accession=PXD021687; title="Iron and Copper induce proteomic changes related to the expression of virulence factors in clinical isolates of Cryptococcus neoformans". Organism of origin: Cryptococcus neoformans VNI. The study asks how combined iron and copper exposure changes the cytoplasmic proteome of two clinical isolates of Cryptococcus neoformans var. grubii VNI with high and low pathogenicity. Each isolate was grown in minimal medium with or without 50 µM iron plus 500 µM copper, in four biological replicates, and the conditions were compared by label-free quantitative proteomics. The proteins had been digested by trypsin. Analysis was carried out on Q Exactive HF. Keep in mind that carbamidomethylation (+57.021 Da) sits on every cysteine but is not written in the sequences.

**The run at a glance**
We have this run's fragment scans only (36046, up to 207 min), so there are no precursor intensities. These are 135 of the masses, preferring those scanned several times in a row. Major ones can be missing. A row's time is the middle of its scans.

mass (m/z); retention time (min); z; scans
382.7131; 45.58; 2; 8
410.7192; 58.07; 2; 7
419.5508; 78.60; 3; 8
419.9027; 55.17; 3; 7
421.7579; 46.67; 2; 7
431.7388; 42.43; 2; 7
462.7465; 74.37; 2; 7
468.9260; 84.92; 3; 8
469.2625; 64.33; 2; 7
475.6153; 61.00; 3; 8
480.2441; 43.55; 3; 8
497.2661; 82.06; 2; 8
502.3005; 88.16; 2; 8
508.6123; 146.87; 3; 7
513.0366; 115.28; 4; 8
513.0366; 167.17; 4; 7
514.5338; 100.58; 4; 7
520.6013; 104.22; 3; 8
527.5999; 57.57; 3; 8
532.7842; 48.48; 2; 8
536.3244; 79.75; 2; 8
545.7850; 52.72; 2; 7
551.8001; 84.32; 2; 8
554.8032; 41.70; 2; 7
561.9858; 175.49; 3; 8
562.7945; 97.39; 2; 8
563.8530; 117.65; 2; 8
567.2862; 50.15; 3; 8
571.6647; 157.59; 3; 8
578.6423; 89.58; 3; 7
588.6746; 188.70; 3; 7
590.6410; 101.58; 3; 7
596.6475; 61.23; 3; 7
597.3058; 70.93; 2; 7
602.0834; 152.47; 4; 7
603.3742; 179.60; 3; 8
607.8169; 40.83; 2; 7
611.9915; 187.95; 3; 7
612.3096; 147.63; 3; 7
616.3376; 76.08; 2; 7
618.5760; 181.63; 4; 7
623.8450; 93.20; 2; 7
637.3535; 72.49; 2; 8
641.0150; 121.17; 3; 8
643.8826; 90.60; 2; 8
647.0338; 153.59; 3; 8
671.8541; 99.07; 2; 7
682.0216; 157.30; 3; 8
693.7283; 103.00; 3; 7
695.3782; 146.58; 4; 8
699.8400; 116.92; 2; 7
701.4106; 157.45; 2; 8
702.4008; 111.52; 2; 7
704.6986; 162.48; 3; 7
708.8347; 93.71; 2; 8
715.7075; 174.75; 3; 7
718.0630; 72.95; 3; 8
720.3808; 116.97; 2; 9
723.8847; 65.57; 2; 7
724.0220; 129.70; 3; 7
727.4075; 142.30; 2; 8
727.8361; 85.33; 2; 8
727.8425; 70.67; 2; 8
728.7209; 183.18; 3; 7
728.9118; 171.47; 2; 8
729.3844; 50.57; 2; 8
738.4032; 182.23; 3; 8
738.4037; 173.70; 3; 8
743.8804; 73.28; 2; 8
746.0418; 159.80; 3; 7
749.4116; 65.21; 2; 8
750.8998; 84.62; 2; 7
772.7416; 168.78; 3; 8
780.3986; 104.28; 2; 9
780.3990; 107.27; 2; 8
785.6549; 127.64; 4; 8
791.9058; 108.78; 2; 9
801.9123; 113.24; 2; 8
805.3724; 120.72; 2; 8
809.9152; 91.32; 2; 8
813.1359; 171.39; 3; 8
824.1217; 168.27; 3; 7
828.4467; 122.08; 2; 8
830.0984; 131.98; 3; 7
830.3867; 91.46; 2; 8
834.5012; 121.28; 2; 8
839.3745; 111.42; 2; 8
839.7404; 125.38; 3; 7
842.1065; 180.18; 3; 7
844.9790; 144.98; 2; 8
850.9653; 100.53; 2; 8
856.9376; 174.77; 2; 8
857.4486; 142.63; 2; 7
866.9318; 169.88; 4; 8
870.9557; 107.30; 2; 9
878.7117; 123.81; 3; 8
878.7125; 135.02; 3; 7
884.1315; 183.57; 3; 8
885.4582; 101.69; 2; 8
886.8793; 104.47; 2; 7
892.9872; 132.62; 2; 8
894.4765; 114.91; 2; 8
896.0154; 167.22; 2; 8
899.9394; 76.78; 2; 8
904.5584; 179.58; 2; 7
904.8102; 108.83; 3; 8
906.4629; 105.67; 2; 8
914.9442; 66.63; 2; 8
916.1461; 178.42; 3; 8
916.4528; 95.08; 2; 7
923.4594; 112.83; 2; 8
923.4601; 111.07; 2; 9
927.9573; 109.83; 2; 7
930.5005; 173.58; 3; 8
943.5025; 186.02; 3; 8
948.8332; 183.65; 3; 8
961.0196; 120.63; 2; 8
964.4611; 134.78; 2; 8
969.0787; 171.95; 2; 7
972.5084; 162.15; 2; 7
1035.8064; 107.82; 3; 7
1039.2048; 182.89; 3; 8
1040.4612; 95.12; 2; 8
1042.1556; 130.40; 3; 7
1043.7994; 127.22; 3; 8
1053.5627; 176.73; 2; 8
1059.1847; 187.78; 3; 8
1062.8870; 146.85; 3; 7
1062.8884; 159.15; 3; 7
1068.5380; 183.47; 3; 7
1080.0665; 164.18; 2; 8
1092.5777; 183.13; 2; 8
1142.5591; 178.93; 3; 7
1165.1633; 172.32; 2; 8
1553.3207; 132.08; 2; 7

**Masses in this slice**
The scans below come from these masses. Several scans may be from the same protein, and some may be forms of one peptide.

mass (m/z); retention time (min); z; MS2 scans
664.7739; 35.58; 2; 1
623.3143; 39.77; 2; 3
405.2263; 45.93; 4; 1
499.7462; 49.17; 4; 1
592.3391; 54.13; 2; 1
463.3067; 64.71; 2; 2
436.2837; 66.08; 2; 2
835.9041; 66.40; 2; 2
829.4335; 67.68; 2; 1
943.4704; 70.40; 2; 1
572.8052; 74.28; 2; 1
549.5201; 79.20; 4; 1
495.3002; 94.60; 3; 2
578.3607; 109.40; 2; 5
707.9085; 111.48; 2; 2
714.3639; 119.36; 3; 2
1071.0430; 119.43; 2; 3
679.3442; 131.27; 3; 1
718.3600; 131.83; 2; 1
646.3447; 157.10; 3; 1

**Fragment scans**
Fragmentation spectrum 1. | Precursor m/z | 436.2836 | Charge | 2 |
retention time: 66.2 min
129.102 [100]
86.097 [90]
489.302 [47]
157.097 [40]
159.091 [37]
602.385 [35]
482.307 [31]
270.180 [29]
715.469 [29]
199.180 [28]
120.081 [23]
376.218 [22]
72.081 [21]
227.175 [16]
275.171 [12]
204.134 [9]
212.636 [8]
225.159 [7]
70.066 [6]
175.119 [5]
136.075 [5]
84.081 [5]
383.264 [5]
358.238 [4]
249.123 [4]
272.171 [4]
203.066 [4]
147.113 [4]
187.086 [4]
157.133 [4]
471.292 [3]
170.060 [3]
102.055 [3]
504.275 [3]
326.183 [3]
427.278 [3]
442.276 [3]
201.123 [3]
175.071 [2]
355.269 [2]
What each peak is: 147.113 [y1]; 204.134 [y2]; 275.171 [y3]; 376.218 [y4]; 489.302 [y5]; 602.385 [y6]; 715.469 [y7]; 358.238 [y7++]; 157.097 [b2]; 270.180 [b3]; 383.264 [b4]; 471.292 [y5-H2O]; 129.102 [a2]; 355.269 [a4]; 427.278 [precursor-H2O++]; 199.180 [int(LL-CO)]; 227.175 [int(LL)]; 72.081 [V immonium]; 84.081 [K-NH3 immonium]; 86.097 [L/I immonium]
Possible identities:
1) GVLLLTAGK - 99%
From: acetylornithine transaminase (CNAG_00622, J9VM27)

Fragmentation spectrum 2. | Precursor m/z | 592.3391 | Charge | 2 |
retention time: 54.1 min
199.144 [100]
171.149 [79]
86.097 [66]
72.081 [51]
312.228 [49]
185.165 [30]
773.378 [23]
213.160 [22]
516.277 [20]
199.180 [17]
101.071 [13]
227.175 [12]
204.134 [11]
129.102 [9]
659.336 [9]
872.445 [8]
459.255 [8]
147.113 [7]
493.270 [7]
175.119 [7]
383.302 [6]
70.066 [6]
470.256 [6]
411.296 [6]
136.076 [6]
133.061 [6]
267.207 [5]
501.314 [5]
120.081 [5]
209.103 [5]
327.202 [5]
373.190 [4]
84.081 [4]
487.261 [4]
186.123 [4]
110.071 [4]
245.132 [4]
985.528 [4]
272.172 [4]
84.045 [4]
What each peak is: 175.119 [y1]; 501.314 [y4]; 227.175 [b2]; 470.256 [b4]; 199.180 [a2]; 327.202 [int(VQV)]; 72.081 [V immonium]; 84.045 [Q-NH3 immonium]; 86.097 [L/I immonium]; 101.071 [Q immonium]
Possible identities:
1) ILQDGGVQVVR - 90%
From: CMP/dCMP-type deaminase domain-containing protein (CNAG_03063, J9VJM5)

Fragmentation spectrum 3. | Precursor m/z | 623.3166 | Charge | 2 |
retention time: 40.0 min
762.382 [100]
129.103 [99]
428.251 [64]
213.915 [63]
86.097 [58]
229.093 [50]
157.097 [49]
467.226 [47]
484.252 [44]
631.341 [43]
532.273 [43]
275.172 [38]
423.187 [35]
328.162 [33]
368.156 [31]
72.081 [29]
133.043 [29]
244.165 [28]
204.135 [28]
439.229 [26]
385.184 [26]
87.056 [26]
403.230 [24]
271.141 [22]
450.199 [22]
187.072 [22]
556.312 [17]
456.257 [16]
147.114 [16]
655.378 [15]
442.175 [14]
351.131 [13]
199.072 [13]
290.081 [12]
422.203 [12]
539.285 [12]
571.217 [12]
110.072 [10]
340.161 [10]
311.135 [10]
What each peak is: 147.114 [y1]; 204.135 [y2]; 275.172 [y3]; 403.230 [y4]; 532.273 [y5]; 631.341 [y6]; 762.382 [y7]; 157.097 [b2]; 271.141 [b3]; 385.184 [b4]; 484.252 [b5]; 368.156 [b4-NH3]; 467.226 [b5-NH3]; 129.103 [a2]; 456.257 [a5]; 229.093 [int(NN)]; 328.162 [int(VNN)]; 72.081 [V immonium]; 87.056 [N immonium]
Possible identities:
1) GVNNVMVEQAGK - 99%
From: acetylornithine transaminase (CNAG_00622, J9VM27)

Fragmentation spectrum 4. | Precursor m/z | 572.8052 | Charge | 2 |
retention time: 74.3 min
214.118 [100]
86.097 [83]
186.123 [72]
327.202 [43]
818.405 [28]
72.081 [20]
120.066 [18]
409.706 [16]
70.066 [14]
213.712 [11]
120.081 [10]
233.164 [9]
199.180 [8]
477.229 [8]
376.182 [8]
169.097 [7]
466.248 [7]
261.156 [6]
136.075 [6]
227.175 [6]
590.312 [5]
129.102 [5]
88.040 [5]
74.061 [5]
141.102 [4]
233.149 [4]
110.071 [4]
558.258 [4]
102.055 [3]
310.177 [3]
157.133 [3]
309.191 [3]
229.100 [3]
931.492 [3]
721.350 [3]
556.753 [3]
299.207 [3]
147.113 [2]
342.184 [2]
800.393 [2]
What each peak is: nothing assigned
Possible identities: unknown

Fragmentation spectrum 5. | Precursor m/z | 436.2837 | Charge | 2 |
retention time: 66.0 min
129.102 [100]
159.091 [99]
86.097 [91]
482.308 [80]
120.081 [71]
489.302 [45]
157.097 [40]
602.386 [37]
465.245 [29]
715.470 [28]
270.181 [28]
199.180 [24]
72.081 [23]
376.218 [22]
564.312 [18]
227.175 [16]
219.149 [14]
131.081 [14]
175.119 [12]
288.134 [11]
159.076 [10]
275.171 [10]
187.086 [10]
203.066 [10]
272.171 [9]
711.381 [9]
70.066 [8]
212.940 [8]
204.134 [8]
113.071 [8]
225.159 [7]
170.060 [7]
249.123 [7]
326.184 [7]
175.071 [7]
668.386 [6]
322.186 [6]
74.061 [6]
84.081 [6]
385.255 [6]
Same precursor as scan 1 and at about the same time. The peaks in common include scan 1's b2, b3, y2, y3, y4, y5, y6 and y7.
What each peak is: 204.134 [y2]; 275.171 [y3]; 376.218 [y4]; 489.302 [y5]; 602.386 [y6]; 715.470 [y7]; 157.097 [b2]; 270.181 [b3]; 129.102 [a2]; 199.180 [int(LL-CO)]; 227.175 [int(LL)]; 72.081 [V immonium]; 74.061 [T immonium]; 84.081 [K-NH3 immonium]; 86.097 [L/I immonium]
Possible identities:
1) GVLLLTAGK - 99%
From: acetylornithine transaminase (CNAG_00622, J9VM27)

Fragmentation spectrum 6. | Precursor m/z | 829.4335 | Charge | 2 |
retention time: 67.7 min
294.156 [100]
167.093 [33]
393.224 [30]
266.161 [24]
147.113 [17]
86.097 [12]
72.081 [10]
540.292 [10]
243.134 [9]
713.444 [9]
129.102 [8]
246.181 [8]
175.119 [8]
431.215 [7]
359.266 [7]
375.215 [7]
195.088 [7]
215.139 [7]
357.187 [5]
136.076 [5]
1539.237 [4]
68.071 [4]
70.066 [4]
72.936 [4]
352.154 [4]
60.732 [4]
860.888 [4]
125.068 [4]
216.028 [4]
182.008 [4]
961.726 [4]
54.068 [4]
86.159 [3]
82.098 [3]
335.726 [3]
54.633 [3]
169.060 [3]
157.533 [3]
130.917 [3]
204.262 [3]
What each peak is: nothing assigned
Possible identities: not identified

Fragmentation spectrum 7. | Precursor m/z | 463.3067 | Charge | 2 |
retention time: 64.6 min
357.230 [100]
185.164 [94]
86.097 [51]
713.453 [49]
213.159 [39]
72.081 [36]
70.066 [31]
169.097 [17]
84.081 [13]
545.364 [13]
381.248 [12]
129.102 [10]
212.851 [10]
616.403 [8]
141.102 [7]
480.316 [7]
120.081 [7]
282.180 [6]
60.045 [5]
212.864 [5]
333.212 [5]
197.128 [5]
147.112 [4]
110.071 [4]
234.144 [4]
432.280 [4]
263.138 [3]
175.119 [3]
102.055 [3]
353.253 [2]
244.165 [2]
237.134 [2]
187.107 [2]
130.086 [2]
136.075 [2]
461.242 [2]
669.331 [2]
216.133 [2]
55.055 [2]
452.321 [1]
What each peak is: 147.112 [y1]; 234.144 [y2]; 333.212 [y3]; 432.280 [y4]; 545.364 [y5]; 616.403 [y6]; 713.453 [y7]; 357.230 [y7++]; 213.159 [b2]; 381.248 [b4]; 129.102 [y1-H2O]; 130.086 [y1-NH3]; 216.133 [y2-H2O]; 185.164 [a2]; 353.253 [a4]; 141.102 [int(PA-CO)]; 169.097 [int(PA)]; 187.107 [int(VS)]; 197.128 [int(VP)]; 282.180 [int(PAL)]; 480.316 [int(PALVV)]; 60.045 [S immonium]; 70.066 [P immonium]; 72.081 [V immonium]; 84.081 [K-NH3 immonium]; 86.097 [L/I immonium]
Possible identities:
1) LVPALVVSK - 99%
From: acetylornithine transaminase (CNAG_00622, J9VM27)

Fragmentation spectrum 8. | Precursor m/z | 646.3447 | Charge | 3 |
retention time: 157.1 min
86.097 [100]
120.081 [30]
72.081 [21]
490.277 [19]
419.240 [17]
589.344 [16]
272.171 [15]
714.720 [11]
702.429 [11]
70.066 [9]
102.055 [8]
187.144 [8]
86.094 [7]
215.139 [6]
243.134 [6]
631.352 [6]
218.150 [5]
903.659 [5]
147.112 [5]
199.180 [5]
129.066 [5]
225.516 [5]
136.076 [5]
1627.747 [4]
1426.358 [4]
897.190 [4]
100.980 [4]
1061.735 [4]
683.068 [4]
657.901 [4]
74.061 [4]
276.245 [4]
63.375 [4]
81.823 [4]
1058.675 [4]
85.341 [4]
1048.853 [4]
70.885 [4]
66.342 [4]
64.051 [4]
What each peak is: nothing assigned
Possible identities: no peptide assigned

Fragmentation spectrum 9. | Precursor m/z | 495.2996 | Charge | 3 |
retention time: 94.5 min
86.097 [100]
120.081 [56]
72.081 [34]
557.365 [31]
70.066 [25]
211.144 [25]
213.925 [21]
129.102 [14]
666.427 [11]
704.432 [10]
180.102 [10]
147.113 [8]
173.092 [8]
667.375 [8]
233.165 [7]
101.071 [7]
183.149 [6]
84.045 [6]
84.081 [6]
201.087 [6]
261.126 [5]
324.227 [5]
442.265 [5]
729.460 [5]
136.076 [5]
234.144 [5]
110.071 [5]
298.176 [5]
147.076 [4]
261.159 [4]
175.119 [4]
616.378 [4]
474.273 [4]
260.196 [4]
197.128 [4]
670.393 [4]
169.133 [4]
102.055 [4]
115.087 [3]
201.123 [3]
What each peak is: 147.113 [y1]; 260.196 [y2]; 557.365 [y5]; 704.432 [y6]; 201.087 [b2]; 442.265 [b4]; 667.375 [b6]; 129.102 [y1-H2O]; 261.159 [b5-H2O++]; 173.092 [a2]; 183.149 [int(LP-CO)]; 201.123 [int(SL)]; 211.144 [int(LP)]; 298.176 [int(PSL)]; 70.066 [P immonium]; 84.045 [E-H2O immonium]; 84.081 [K-NH3 immonium]; 86.097 [L/I immonium]; 101.071 [Q immonium]; 102.055 [E immonium]; 120.081 [F immonium]
Possible identities:
1) AEKLPQIFPSLIK - 99%
From: acetylornithine transaminase (CNAG_00622, J9VM27)

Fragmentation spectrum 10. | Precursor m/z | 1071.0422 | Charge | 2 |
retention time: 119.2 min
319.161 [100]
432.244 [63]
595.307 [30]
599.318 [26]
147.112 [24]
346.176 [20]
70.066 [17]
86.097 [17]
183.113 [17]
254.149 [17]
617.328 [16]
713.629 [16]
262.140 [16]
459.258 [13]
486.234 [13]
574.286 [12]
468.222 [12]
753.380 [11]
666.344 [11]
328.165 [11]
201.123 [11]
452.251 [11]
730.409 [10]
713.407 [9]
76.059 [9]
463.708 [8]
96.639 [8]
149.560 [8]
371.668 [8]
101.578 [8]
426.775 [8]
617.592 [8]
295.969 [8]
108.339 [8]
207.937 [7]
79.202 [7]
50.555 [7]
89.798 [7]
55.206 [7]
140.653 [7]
What each peak is: 147.112 [y1]; 262.140 [y2]; 319.161 [y3]; 432.244 [y4]; 595.307 [y5]; 666.344 [y6]; 753.380 [y7]; 201.123 [b2]; 617.328 [b6]; 730.409 [b7]; 183.113 [b2-H2O]; 254.149 [b3-H2O]; 452.251 [b5-H2O]; 599.318 [b6-H2O]; 328.165 [int(PTF-H2O)]; 346.176 [int(PTF)]; 459.258 [int(PTFL)]; 574.286 [int(PTFLD)]; 70.066 [P immonium]; 86.097 [L/I immonium]
Possible identities:
1) LSAPTFLDNLQSTSAYLGDK - 99%
From: acetylornithine transaminase (CNAG_00622, J9VM27)

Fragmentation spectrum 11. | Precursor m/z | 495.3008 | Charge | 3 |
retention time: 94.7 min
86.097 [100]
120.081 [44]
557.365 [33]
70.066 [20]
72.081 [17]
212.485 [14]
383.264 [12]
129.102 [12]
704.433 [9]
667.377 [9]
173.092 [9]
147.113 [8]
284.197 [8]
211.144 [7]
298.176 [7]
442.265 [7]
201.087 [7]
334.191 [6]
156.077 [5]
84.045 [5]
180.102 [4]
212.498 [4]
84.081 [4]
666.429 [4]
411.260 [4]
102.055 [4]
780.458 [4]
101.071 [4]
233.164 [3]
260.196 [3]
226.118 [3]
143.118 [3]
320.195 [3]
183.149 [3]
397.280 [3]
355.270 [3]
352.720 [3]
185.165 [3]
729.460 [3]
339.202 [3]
The same precursor as scan 9 and at about the same time. Recurring here: scan 9's b2, b4, b6, y1, y2, y5 and y6.
What each peak is: 147.113 [y1]; 260.196 [y2]; 557.365 [y5]; 704.433 [y6]; 352.720 [y6++]; 201.087 [b2]; 442.265 [b4]; 667.377 [b6]; 334.191 [b6++]; 780.458 [b7]; 129.102 [y1-H2O]; 355.270 [y3-H2O]; 173.092 [a2]; 183.149 [int(LP-CO)]; 211.144 [int(LP)]; 226.118 [int(PQ)]; 298.176 [int(PSL)]; 339.202 [int(LPQ)]; 411.260 [int(PSLI)]; 70.066 [P immonium]; 84.045 [E-H2O immonium]; 84.081 [K-NH3 immonium]; 86.097 [L/I immonium]; 101.071 [Q immonium]; 102.055 [E immonium]; 120.081 [F immonium]
Possible identities:
1) AEKLPQIFPSLIK - 99%
From: acetylornithine transaminase (CNAG_00622, J9VM27)

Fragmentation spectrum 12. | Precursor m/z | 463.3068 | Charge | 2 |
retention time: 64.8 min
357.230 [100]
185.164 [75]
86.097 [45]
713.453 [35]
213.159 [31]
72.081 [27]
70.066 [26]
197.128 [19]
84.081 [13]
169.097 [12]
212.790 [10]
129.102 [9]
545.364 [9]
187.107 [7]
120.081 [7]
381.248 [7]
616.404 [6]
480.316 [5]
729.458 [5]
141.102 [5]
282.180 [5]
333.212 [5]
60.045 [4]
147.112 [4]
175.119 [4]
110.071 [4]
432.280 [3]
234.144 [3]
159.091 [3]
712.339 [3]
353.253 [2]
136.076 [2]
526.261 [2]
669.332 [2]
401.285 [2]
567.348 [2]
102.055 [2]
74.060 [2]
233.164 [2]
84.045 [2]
Same precursor as scan 7 and at about the same time. Recurring here: scan 7's y1, y2, y3, y4, y5, y6, y7 and y7++.
What each peak is: 147.112 [y1]; 234.144 [y2]; 333.212 [y3]; 432.280 [y4]; 545.364 [y5]; 616.404 [y6]; 713.453 [y7]; 357.230 [y7++]; 213.159 [b2]; 381.248 [b4]; 129.102 [y1-H2O]; 185.164 [a2]; 353.253 [a4]; 141.102 [int(PA-CO)]; 169.097 [int(PA)]; 187.107 [int(VS)]; 197.128 [int(VP)]; 282.180 [int(PAL)]; 480.316 [int(PALVV)]; 567.348 [int(PALVVS)]; 60.045 [S immonium]; 70.066 [P immonium]; 72.081 [V immonium]; 84.081 [K-NH3 immonium]; 86.097 [L/I immonium]
Possible identities:
1) LVPALVVSK - 99%
From: acetylornithine transaminase (CNAG_00622, J9VM27)

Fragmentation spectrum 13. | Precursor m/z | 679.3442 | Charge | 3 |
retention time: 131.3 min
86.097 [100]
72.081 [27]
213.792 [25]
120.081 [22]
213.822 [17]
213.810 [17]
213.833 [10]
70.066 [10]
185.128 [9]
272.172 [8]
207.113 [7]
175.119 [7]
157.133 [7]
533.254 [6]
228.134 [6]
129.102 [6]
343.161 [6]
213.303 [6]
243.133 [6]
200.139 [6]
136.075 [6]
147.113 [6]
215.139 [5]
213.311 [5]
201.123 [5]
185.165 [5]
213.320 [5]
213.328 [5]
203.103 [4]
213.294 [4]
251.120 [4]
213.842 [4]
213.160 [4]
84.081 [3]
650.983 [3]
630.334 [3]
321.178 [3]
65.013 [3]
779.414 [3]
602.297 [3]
What each peak is: nothing assigned
Possible identities: unidentified

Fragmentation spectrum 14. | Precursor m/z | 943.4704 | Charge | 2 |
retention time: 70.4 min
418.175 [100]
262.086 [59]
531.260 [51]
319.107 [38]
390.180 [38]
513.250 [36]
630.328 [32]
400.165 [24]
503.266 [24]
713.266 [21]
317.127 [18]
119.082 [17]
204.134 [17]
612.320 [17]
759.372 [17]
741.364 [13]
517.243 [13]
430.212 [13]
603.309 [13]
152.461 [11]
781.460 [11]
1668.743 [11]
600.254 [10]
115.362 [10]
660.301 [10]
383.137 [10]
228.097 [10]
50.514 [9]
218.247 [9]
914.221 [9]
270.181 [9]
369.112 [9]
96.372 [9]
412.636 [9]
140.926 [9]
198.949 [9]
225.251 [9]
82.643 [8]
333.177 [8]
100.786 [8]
What each peak is: 204.134 [y2]; 333.177 [y3]; 603.309 [y7]; 262.086 [b2]; 319.107 [b3]; 418.175 [b4]; 531.260 [b5]; 630.328 [b6]; 759.372 [b7]; 400.165 [b4-H2O]; 513.250 [b5-H2O]; 612.320 [b6-H2O]; 741.364 [b7-H2O]; 390.180 [a4]; 503.266 [a5]; 270.181 [int(GVI)]; 317.127 [int(CGV)]; 430.212 [int(CGVI)]
Possible identities:
1) TCGVIVEPIQGEGGVGEGK - 99%
From: acetylornithine transaminase (CNAG_00622, J9VM27)

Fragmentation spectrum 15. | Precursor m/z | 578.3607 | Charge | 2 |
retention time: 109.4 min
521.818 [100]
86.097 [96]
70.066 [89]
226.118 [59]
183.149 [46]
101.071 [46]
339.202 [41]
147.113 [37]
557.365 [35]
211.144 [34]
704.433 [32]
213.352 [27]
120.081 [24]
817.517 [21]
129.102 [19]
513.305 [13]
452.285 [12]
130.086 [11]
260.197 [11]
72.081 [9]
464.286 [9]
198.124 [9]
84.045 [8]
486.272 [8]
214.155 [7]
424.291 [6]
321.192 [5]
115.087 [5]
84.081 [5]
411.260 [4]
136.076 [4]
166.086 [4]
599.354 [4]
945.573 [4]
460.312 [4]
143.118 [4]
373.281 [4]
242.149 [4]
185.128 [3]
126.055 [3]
Compared with scan 9, the neutral mass is about 328.17 Da lighter. Shared peaks include that scan's y1, y2, y5 and y6. Moved by the same mass: scan 9's b6 to 339.202 (b3 here).
What each peak is: 147.113 [y1]; 260.197 [y2]; 373.281 [y3]; 460.312 [y4]; 557.365 [y5]; 704.433 [y6]; 817.517 [y7]; 945.573 [y8]; 521.818 [y9++]; 211.144 [b2]; 339.202 [b3]; 452.285 [b4]; 599.354 [b5]; 129.102 [y1-H2O]; 130.086 [y1-NH3]; 464.286 [y8-H2O++]; 513.305 [y9-NH3++]; 321.192 [b3-H2O]; 183.149 [a2]; 424.291 [a4]; 198.124 [int(PQ-CO)]; 214.155 [int(QI-CO)]; 226.118 [int(PQ)]; 242.149 [int(QI)]; 411.260 [int(PSLI)]; 486.272 [int(PQIF)]; 70.066 [P immonium]; 84.045 [Q-NH3 immonium]; 84.081 [K-NH3 immonium]; 86.097 [L/I immonium]; 101.071 [Q immonium]; 120.081 [F immonium]
Possible identities:
1) LPQIFPSLIK - 99%
From: acetylornithine transaminase (CNAG_00622, J9VM27)

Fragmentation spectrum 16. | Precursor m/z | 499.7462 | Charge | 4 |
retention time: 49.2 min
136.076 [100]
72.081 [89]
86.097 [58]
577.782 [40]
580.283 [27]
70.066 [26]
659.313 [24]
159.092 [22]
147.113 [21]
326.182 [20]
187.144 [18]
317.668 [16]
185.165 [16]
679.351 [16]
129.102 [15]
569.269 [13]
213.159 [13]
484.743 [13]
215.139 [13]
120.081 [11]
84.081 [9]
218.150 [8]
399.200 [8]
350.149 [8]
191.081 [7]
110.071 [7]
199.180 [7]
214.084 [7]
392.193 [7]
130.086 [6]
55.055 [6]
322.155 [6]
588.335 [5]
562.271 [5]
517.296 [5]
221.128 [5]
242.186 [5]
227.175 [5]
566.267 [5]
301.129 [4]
What each peak is: 147.113 [y1]; 218.150 [y2]; 517.296 [y5]; 588.335 [y6]; 484.743 [y9++]; 577.782 [y10++]; 659.313 [y11++]; 580.283 [b6]; 679.351 [b7]; 129.102 [y1-H2O]; 130.086 [y1-NH3]; 569.269 [y10-NH3++]; 562.271 [b6-H2O]; 301.129 [int(WN)]; 322.155 [int(YW-CO)]; 350.149 [int(YW)]; 72.081 [V immonium]; 84.081 [K-NH3 immonium]; 86.097 [L/I immonium]; 110.071 [H immonium]; 136.076 [Y immonium]; 159.092 [W immonium]
Possible identities:
1) IGHASNVYWNEHAGELAK - 90%
From: acetylornithine transaminase (CNAG_00622, J9VM27)

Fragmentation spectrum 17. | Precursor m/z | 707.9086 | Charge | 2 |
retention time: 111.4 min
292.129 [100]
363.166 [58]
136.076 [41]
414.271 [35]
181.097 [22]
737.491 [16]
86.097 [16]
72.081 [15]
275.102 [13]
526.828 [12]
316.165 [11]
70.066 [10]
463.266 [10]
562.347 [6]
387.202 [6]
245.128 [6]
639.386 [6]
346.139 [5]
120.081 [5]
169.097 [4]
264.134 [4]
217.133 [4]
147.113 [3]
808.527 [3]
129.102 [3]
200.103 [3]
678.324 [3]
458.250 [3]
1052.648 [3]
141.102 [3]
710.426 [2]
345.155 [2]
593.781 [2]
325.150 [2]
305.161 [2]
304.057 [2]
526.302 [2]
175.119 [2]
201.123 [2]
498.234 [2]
What each peak is: 147.113 [y1]; 414.271 [y4]; 737.491 [y7]; 808.527 [y8]; 1052.648 [y10]; 526.828 [y10++]; 562.347 [y11++]; 292.129 [b2]; 363.166 [b3]; 678.324 [b6]; 129.102 [y1-H2O]; 275.102 [b2-NH3]; 345.155 [b3-H2O]; 346.139 [b3-NH3]; 264.134 [a2]; 141.102 [int(AP-CO)]; 169.097 [int(AP)]; 200.103 [int(QA)]; 217.133 [int(PF-CO)]; 245.128 [int(PF)]; 316.165 [int(APF)]; 387.202 [int(APFA)]; 526.302 [int(PFAPL)]; 639.386 [int(PFAPLI)]; 70.066 [P immonium]; 86.097 [L/I immonium]; 120.081 [F immonium]; 136.076 [Y immonium]
Possible identities:
1) YQAPFAPLIPGIK - 99%
From: acetylornithine transaminase (CNAG_00622, J9VM27)

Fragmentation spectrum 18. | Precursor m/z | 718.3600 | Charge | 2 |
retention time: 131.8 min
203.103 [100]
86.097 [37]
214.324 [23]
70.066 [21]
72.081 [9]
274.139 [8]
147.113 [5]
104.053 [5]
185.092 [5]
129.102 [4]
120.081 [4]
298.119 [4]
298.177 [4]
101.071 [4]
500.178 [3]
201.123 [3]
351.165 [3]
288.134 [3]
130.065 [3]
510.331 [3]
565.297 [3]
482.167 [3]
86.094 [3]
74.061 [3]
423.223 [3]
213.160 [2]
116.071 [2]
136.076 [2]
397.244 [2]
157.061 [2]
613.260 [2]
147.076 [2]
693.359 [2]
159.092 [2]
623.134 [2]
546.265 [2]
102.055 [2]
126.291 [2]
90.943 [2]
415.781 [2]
What each peak is: nothing assigned
Possible identities: unassigned

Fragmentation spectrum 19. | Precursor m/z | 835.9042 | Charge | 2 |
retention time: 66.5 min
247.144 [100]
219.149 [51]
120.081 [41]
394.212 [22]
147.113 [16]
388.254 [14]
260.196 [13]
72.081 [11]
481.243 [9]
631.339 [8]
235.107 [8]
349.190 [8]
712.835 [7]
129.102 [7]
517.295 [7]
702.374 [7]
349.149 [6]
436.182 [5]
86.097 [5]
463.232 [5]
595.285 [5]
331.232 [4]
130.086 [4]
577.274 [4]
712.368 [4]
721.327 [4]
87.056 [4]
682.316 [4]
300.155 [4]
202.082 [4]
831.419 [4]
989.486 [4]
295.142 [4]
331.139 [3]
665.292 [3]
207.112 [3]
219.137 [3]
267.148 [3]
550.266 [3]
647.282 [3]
What each peak is: 147.113 [y1]; 260.196 [y2]; 331.232 [y3]; 388.254 [y4]; 517.295 [y5]; 631.339 [y6]; 702.374 [y7]; 831.419 [y8]; 989.486 [y10]; 712.835 [y14++]; 247.144 [b2]; 394.212 [b3]; 481.243 [b4]; 595.285 [b5]; 682.316 [b6]; 129.102 [y1-H2O]; 130.086 [y1-NH3]; 463.232 [b4-H2O]; 577.274 [b5-H2O]; 665.292 [b6-NH3]; 721.327 [b7-H2O]; 219.149 [a2]; 202.082 [int(SN)]; 207.112 [int(FS-CO)]; 235.107 [int(FS)]; 267.148 [int(FF-CO)]; 295.142 [int(FF)]; 331.139 [int(FSN-H2O)]; 349.149 [int(FSN)]; 436.182 [int(FSNS)]; 72.081 [V immonium]; 86.097 [L/I immonium]; 87.056 [N immonium]; 120.081 [F immonium]
Possible identities:
1) VFFSNSGTEANEGALK - 99%
From: acetylornithine transaminase (CNAG_00622, J9VM27)

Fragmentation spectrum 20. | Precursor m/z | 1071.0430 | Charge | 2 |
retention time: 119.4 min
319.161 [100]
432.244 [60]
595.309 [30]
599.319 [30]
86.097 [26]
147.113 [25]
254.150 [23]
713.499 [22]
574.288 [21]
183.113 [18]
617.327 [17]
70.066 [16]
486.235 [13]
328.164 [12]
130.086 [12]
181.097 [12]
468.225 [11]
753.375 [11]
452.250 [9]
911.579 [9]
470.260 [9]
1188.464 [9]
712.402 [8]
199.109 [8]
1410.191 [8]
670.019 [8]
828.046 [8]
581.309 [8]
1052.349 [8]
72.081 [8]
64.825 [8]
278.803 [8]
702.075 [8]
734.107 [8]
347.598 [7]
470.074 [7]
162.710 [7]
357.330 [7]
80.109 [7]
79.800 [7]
Same precursor as scan 10 and at about the same time. The peaks in common include scan 10's b6, y1, y3, y4, y5 and y7.
What each peak is: 147.113 [y1]; 319.161 [y3]; 432.244 [y4]; 595.309 [y5]; 753.375 [y7]; 470.260 [b5]; 617.327 [b6]; 130.086 [y1-NH3]; 183.113 [b2-H2O]; 254.150 [b3-H2O]; 452.250 [b5-H2O]; 599.319 [b6-H2O]; 712.402 [b7-H2O]; 181.097 [int(PT-H2O)]; 199.109 [int(PT)]; 574.288 [int(PTFLD)]; 70.066 [P immonium]; 86.097 [L/I immonium]
Possible identities:
1) LSAPTFLDNLQSTSAYLGDK - 90%
From: acetylornithine transaminase (CNAG_00622, J9VM27)

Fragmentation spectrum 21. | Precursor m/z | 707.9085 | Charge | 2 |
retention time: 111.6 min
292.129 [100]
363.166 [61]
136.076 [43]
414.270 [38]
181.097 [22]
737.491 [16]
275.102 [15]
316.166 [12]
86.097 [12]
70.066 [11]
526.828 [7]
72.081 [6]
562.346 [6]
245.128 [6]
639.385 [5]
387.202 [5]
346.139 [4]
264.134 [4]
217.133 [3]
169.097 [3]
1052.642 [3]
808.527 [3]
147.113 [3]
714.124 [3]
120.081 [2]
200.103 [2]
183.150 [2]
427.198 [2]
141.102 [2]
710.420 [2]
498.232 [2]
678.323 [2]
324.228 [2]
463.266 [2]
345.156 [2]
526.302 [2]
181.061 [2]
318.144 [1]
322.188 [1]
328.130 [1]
Same precursor as scan 17 and at about the same time. Recurring here: scan 17's b6, y1, y4, y7, y8, y10, y10++ and y11++.
What each peak is: 147.113 [y1]; 414.270 [y4]; 737.491 [y7]; 808.527 [y8]; 1052.642 [y10]; 526.828 [y10++]; 562.346 [y11++]; 292.129 [b2]; 363.166 [b3]; 678.323 [b6]; 275.102 [b2-NH3]; 345.156 [b3-H2O]; 346.139 [b3-NH3]; 264.134 [a2]; 141.102 [int(AP-CO)]; 169.097 [int(AP)]; 200.103 [int(QA)]; 217.133 [int(PF-CO)]; 245.128 [int(PF)]; 316.166 [int(APF)]; 324.228 [int(PLI)]; 387.202 [int(APFA)]; 526.302 [int(PFAPL)]; 639.385 [int(PFAPLI)]; 70.066 [P immonium]; 86.097 [L/I immonium]; 120.081 [F immonium]; 136.076 [Y immonium]
Possible identities:
1) YQAPFAPLIPGIK - 99%
From: acetylornithine transaminase (CNAG_00622, J9VM27)

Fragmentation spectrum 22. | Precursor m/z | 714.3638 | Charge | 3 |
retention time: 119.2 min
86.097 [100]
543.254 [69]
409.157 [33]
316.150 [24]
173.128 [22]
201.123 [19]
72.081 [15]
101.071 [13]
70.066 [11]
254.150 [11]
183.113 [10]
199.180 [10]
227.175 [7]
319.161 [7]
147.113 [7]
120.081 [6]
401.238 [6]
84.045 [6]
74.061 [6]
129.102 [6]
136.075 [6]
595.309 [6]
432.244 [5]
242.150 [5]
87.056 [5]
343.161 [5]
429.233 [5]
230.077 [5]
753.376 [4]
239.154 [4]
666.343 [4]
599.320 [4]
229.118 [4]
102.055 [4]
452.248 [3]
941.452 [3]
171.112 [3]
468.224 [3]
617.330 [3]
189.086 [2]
Same neutral mass as scan 10, at another charge and at about the same time. Shared peaks include that scan's b2, b6, y1, y3, y4, y5, y6 and y7.
What each peak is: 147.113 [y1]; 74.061 [y1++]; 319.161 [y3]; 432.244 [y4]; 595.309 [y5]; 666.343 [y6]; 753.376 [y7]; 941.452 [y9]; 201.123 [b2]; 617.330 [b6]; 129.102 [y1-H2O]; 183.113 [b2-H2O]; 254.150 [b3-H2O]; 452.248 [b5-H2O]; 599.320 [b6-H2O]; 173.128 [a2]; 171.112 [int(LG)]; 189.086 [int(ST)]; 229.118 [int(LD)]; 230.077 [int(DN)]; 242.150 [int(LQ)]; 343.161 [int(LDN)]; 70.066 [P immonium]; 84.045 [Q-NH3 immonium]; 86.097 [L/I immonium]; 87.056 [N immonium]; 101.071 [Q immonium]; 120.081 [F immonium]; 136.075 [Y immonium]
Possible identities:
1) LSAPTFLDNLQSTSAYLGDK - 90%
From: acetylornithine transaminase (CNAG_00622, J9VM27)

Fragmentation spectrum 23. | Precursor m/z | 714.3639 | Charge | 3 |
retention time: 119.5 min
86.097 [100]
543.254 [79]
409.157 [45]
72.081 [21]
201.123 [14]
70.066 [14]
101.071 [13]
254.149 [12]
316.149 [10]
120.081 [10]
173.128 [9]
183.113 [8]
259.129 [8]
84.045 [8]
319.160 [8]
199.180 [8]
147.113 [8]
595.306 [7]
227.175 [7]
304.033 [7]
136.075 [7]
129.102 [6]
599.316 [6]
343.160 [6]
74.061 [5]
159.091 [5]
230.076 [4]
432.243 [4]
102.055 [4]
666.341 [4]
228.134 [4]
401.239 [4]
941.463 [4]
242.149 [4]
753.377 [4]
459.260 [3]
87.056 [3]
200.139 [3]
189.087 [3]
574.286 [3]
The same neutral mass as scan 10, at another charge and at about the same time. Recurring here: scan 10's b2, y1, y3, y4, y5, y6 and y7.
What each peak is: 147.113 [y1]; 74.061 [y1++]; 319.160 [y3]; 432.243 [y4]; 595.306 [y5]; 666.341 [y6]; 753.377 [y7]; 941.463 [y9]; 201.123 [b2]; 129.102 [y1-H2O]; 183.113 [b2-H2O]; 254.149 [b3-H2O]; 599.316 [b6-H2O]; 173.128 [a2]; 189.087 [int(ST)]; 200.139 [int(NL-CO)]; 228.134 [int(NL)]; 230.076 [int(DN)]; 242.149 [int(LQ)]; 343.160 [int(LDN)]; 459.260 [int(PTFL)]; 574.286 [int(PTFLD)]; 70.066 [P immonium]; 84.045 [Q-NH3 immonium]; 86.097 [L/I immonium]; 87.056 [N immonium]; 101.071 [Q immonium]; 120.081 [F immonium]; 136.075 [Y immonium]
Possible identities:
1) LSAPTFLDNLQSTSAYLGDK - 90%
From: acetylornithine transaminase (CNAG_00622, J9VM27)

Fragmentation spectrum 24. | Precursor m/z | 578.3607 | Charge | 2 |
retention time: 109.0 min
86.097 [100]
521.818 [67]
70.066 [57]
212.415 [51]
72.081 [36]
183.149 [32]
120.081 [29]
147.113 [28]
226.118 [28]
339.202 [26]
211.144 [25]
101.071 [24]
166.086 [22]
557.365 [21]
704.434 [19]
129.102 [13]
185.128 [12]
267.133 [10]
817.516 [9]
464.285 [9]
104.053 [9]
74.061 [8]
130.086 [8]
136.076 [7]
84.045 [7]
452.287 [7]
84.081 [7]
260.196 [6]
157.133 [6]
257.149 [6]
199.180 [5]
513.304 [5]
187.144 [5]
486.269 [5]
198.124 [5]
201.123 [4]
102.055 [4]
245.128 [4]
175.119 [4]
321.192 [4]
Same precursor as scan 15 and at about the same time. The peaks in common include scan 15's b3, b4, y1, y2, y5, y6, y7 and y9++.
What each peak is: 147.113 [y1]; 260.196 [y2]; 557.365 [y5]; 704.434 [y6]; 817.516 [y7]; 521.818 [y9++]; 211.144 [b2]; 339.202 [b3]; 452.287 [b4]; 129.102 [y1-H2O]; 130.086 [y1-NH3]; 464.285 [y8-H2O++]; 513.304 [y9-NH3++]; 321.192 [b3-H2O]; 183.149 [a2]; 198.124 [int(PQ-CO)]; 201.123 [int(SL)]; 226.118 [int(PQ)]; 245.128 [int(FP)]; 486.269 [int(PQIF)]; 70.066 [P immonium]; 84.045 [Q-NH3 immonium]; 84.081 [K-NH3 immonium]; 86.097 [L/I immonium]; 101.071 [Q immonium]; 120.081 [F immonium]
Possible identities:
1) LPQIFPSLIK - 99%
From: acetylornithine transaminase (CNAG_00622, J9VM27)

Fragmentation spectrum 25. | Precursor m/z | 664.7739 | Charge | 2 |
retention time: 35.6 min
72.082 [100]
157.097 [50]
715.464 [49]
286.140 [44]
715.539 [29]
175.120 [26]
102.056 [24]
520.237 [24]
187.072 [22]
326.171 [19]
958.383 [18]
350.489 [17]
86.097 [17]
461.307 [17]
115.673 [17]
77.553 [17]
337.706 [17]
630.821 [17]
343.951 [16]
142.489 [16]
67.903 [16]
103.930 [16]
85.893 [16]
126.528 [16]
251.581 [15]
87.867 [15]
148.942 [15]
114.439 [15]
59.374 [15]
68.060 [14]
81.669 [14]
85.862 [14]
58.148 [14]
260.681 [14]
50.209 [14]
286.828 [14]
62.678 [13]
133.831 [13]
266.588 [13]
What each peak is: 175.120 [y1]; 520.237 [y4]; 157.097 [b2]; 286.140 [b3]; 72.082 [V immonium]; 102.056 [E immonium]
Possible identities:
1) VGEYNDMSEER - 90%
From: acetylornithine transaminase (CNAG_00622, J9VM27)

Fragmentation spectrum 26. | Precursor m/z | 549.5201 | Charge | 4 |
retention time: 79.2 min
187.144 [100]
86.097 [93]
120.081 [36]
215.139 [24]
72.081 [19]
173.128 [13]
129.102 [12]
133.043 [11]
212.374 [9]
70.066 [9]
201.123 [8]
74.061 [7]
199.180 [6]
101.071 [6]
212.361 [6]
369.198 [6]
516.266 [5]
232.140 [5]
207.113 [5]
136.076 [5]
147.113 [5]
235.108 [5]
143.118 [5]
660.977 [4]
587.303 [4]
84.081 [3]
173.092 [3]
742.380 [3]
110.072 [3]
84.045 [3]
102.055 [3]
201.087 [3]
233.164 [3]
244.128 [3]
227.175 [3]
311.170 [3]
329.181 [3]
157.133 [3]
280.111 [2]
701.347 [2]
What each peak is: 232.140 [y2]; 369.198 [y3]; 516.266 [y4]; 587.303 [y5]; 701.347 [y6]; 660.977 [y17+++]; 215.139 [b2]; 74.061 [a1]; 187.144 [a2]; 173.092 [int(AE-CO)]; 199.180 [int(II-CO)]; 201.087 [int(AE)]; 207.113 [int(FS-CO)]; 227.175 [int(II)]; 235.108 [int(FS)]; 244.128 [int(DK)]; 84.045 [E-H2O immonium]; 84.081 [K-NH3 immonium]; 86.097 [L/I immonium]; 102.055 [E immonium]; 110.072 [H immonium]; 120.081 [F immonium]; 133.043 [C(cam) immonium]
Possible identities:
1) TIAEDKTDIICFSNAFHGR - 90%
From: acetylornithine transaminase (CNAG_00622, J9VM27)

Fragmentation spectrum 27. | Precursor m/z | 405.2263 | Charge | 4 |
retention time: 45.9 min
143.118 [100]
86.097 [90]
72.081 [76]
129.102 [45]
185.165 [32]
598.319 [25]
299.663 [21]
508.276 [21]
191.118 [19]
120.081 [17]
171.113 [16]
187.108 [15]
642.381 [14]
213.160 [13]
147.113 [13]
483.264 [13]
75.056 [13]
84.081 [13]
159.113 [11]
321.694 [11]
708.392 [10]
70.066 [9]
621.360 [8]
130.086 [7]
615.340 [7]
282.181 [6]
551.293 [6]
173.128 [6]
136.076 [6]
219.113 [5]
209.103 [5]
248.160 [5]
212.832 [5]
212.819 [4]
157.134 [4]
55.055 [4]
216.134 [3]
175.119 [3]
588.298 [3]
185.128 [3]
What each peak is: 147.113 [y1]; 642.381 [y6]; 321.694 [y6++]; 551.293 [y10++]; 615.340 [y11++]; 483.264 [y13+++]; 171.113 [b2]; 129.102 [y1-H2O]; 130.086 [y1-NH3]; 143.118 [a2]; 157.134 [int(IA-CO)]; 185.128 [int(IA)]; 185.165 [int(LV-CO)]; 191.118 [int(AF-CO)]; 213.160 [int(LV)]; 216.134 [int(SK)]; 219.113 [int(AF)]; 70.066 [P immonium]; 72.081 [V immonium]; 84.081 [K-NH3 immonium]; 86.097 [L/I immonium]; 120.081 [F immonium]
Possible identities:
1) GIAFKDESKPGELVK - 90%
From: acetylornithine transaminase (CNAG_00622, J9VM27)

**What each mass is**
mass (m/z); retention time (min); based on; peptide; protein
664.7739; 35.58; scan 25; VGEYNDMSEER; acetylornithine transaminase (J9VM27)
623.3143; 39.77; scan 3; GVNNVMVEQAGK; acetylornithine transaminase (J9VM27)
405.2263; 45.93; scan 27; GIAFKDESKPGELVK; acetylornithine transaminase (J9VM27)
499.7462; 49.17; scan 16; IGHASNVYWNEHAGELAK; acetylornithine transaminase (J9VM27)
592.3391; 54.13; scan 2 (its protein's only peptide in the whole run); ILQDGGVQVVR; CMP/dCMP-type deaminase domain-containing protein (J9VJM5) (rests on one peptide)
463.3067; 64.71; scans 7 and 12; LVPALVVSK; acetylornithine transaminase (J9VM27)
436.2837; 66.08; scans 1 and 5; GVLLLTAGK; acetylornithine transaminase (J9VM27)
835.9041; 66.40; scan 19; VFFSNSGTEANEGALK; acetylornithine transaminase (J9VM27)
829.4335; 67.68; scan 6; unknown; -
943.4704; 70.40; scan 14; TCGVIVEPIQGEGGVGEGK; acetylornithine transaminase (J9VM27)
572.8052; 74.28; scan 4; unknown; -
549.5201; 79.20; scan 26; TIAEDKTDIICFSNAFHGR; acetylornithine transaminase (J9VM27)
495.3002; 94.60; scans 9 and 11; AEKLPQIFPSLIK; acetylornithine transaminase (J9VM27)
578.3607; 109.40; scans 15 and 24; LPQIFPSLIK; acetylornithine transaminase (J9VM27)
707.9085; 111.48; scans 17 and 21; YQAPFAPLIPGIK; acetylornithine transaminase (J9VM27)
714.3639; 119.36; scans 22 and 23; LSAPTFLDNLQSTSAYLGDK; acetylornithine transaminase (J9VM27)
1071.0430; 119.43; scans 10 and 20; LSAPTFLDNLQSTSAYLGDK; acetylornithine transaminase (J9VM27)
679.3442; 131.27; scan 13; unknown; -
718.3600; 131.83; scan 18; unknown; -
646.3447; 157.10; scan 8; unknown; -

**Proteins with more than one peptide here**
- Scans 1, 3, 5, 7, 9, 10, 11, 12, 14, 15, 16, 17, 19, 20, 21, 22, 23, 24, 25, 26 and 27: 13 peptides of acetylornithine transaminase (CNAG_00622, J9VM27). These scans cover residues 100-129, 155-170, 178-196, 209-232, 241-259, 358-390, 400-414, 420-428 and 433-441 of its 463 residues.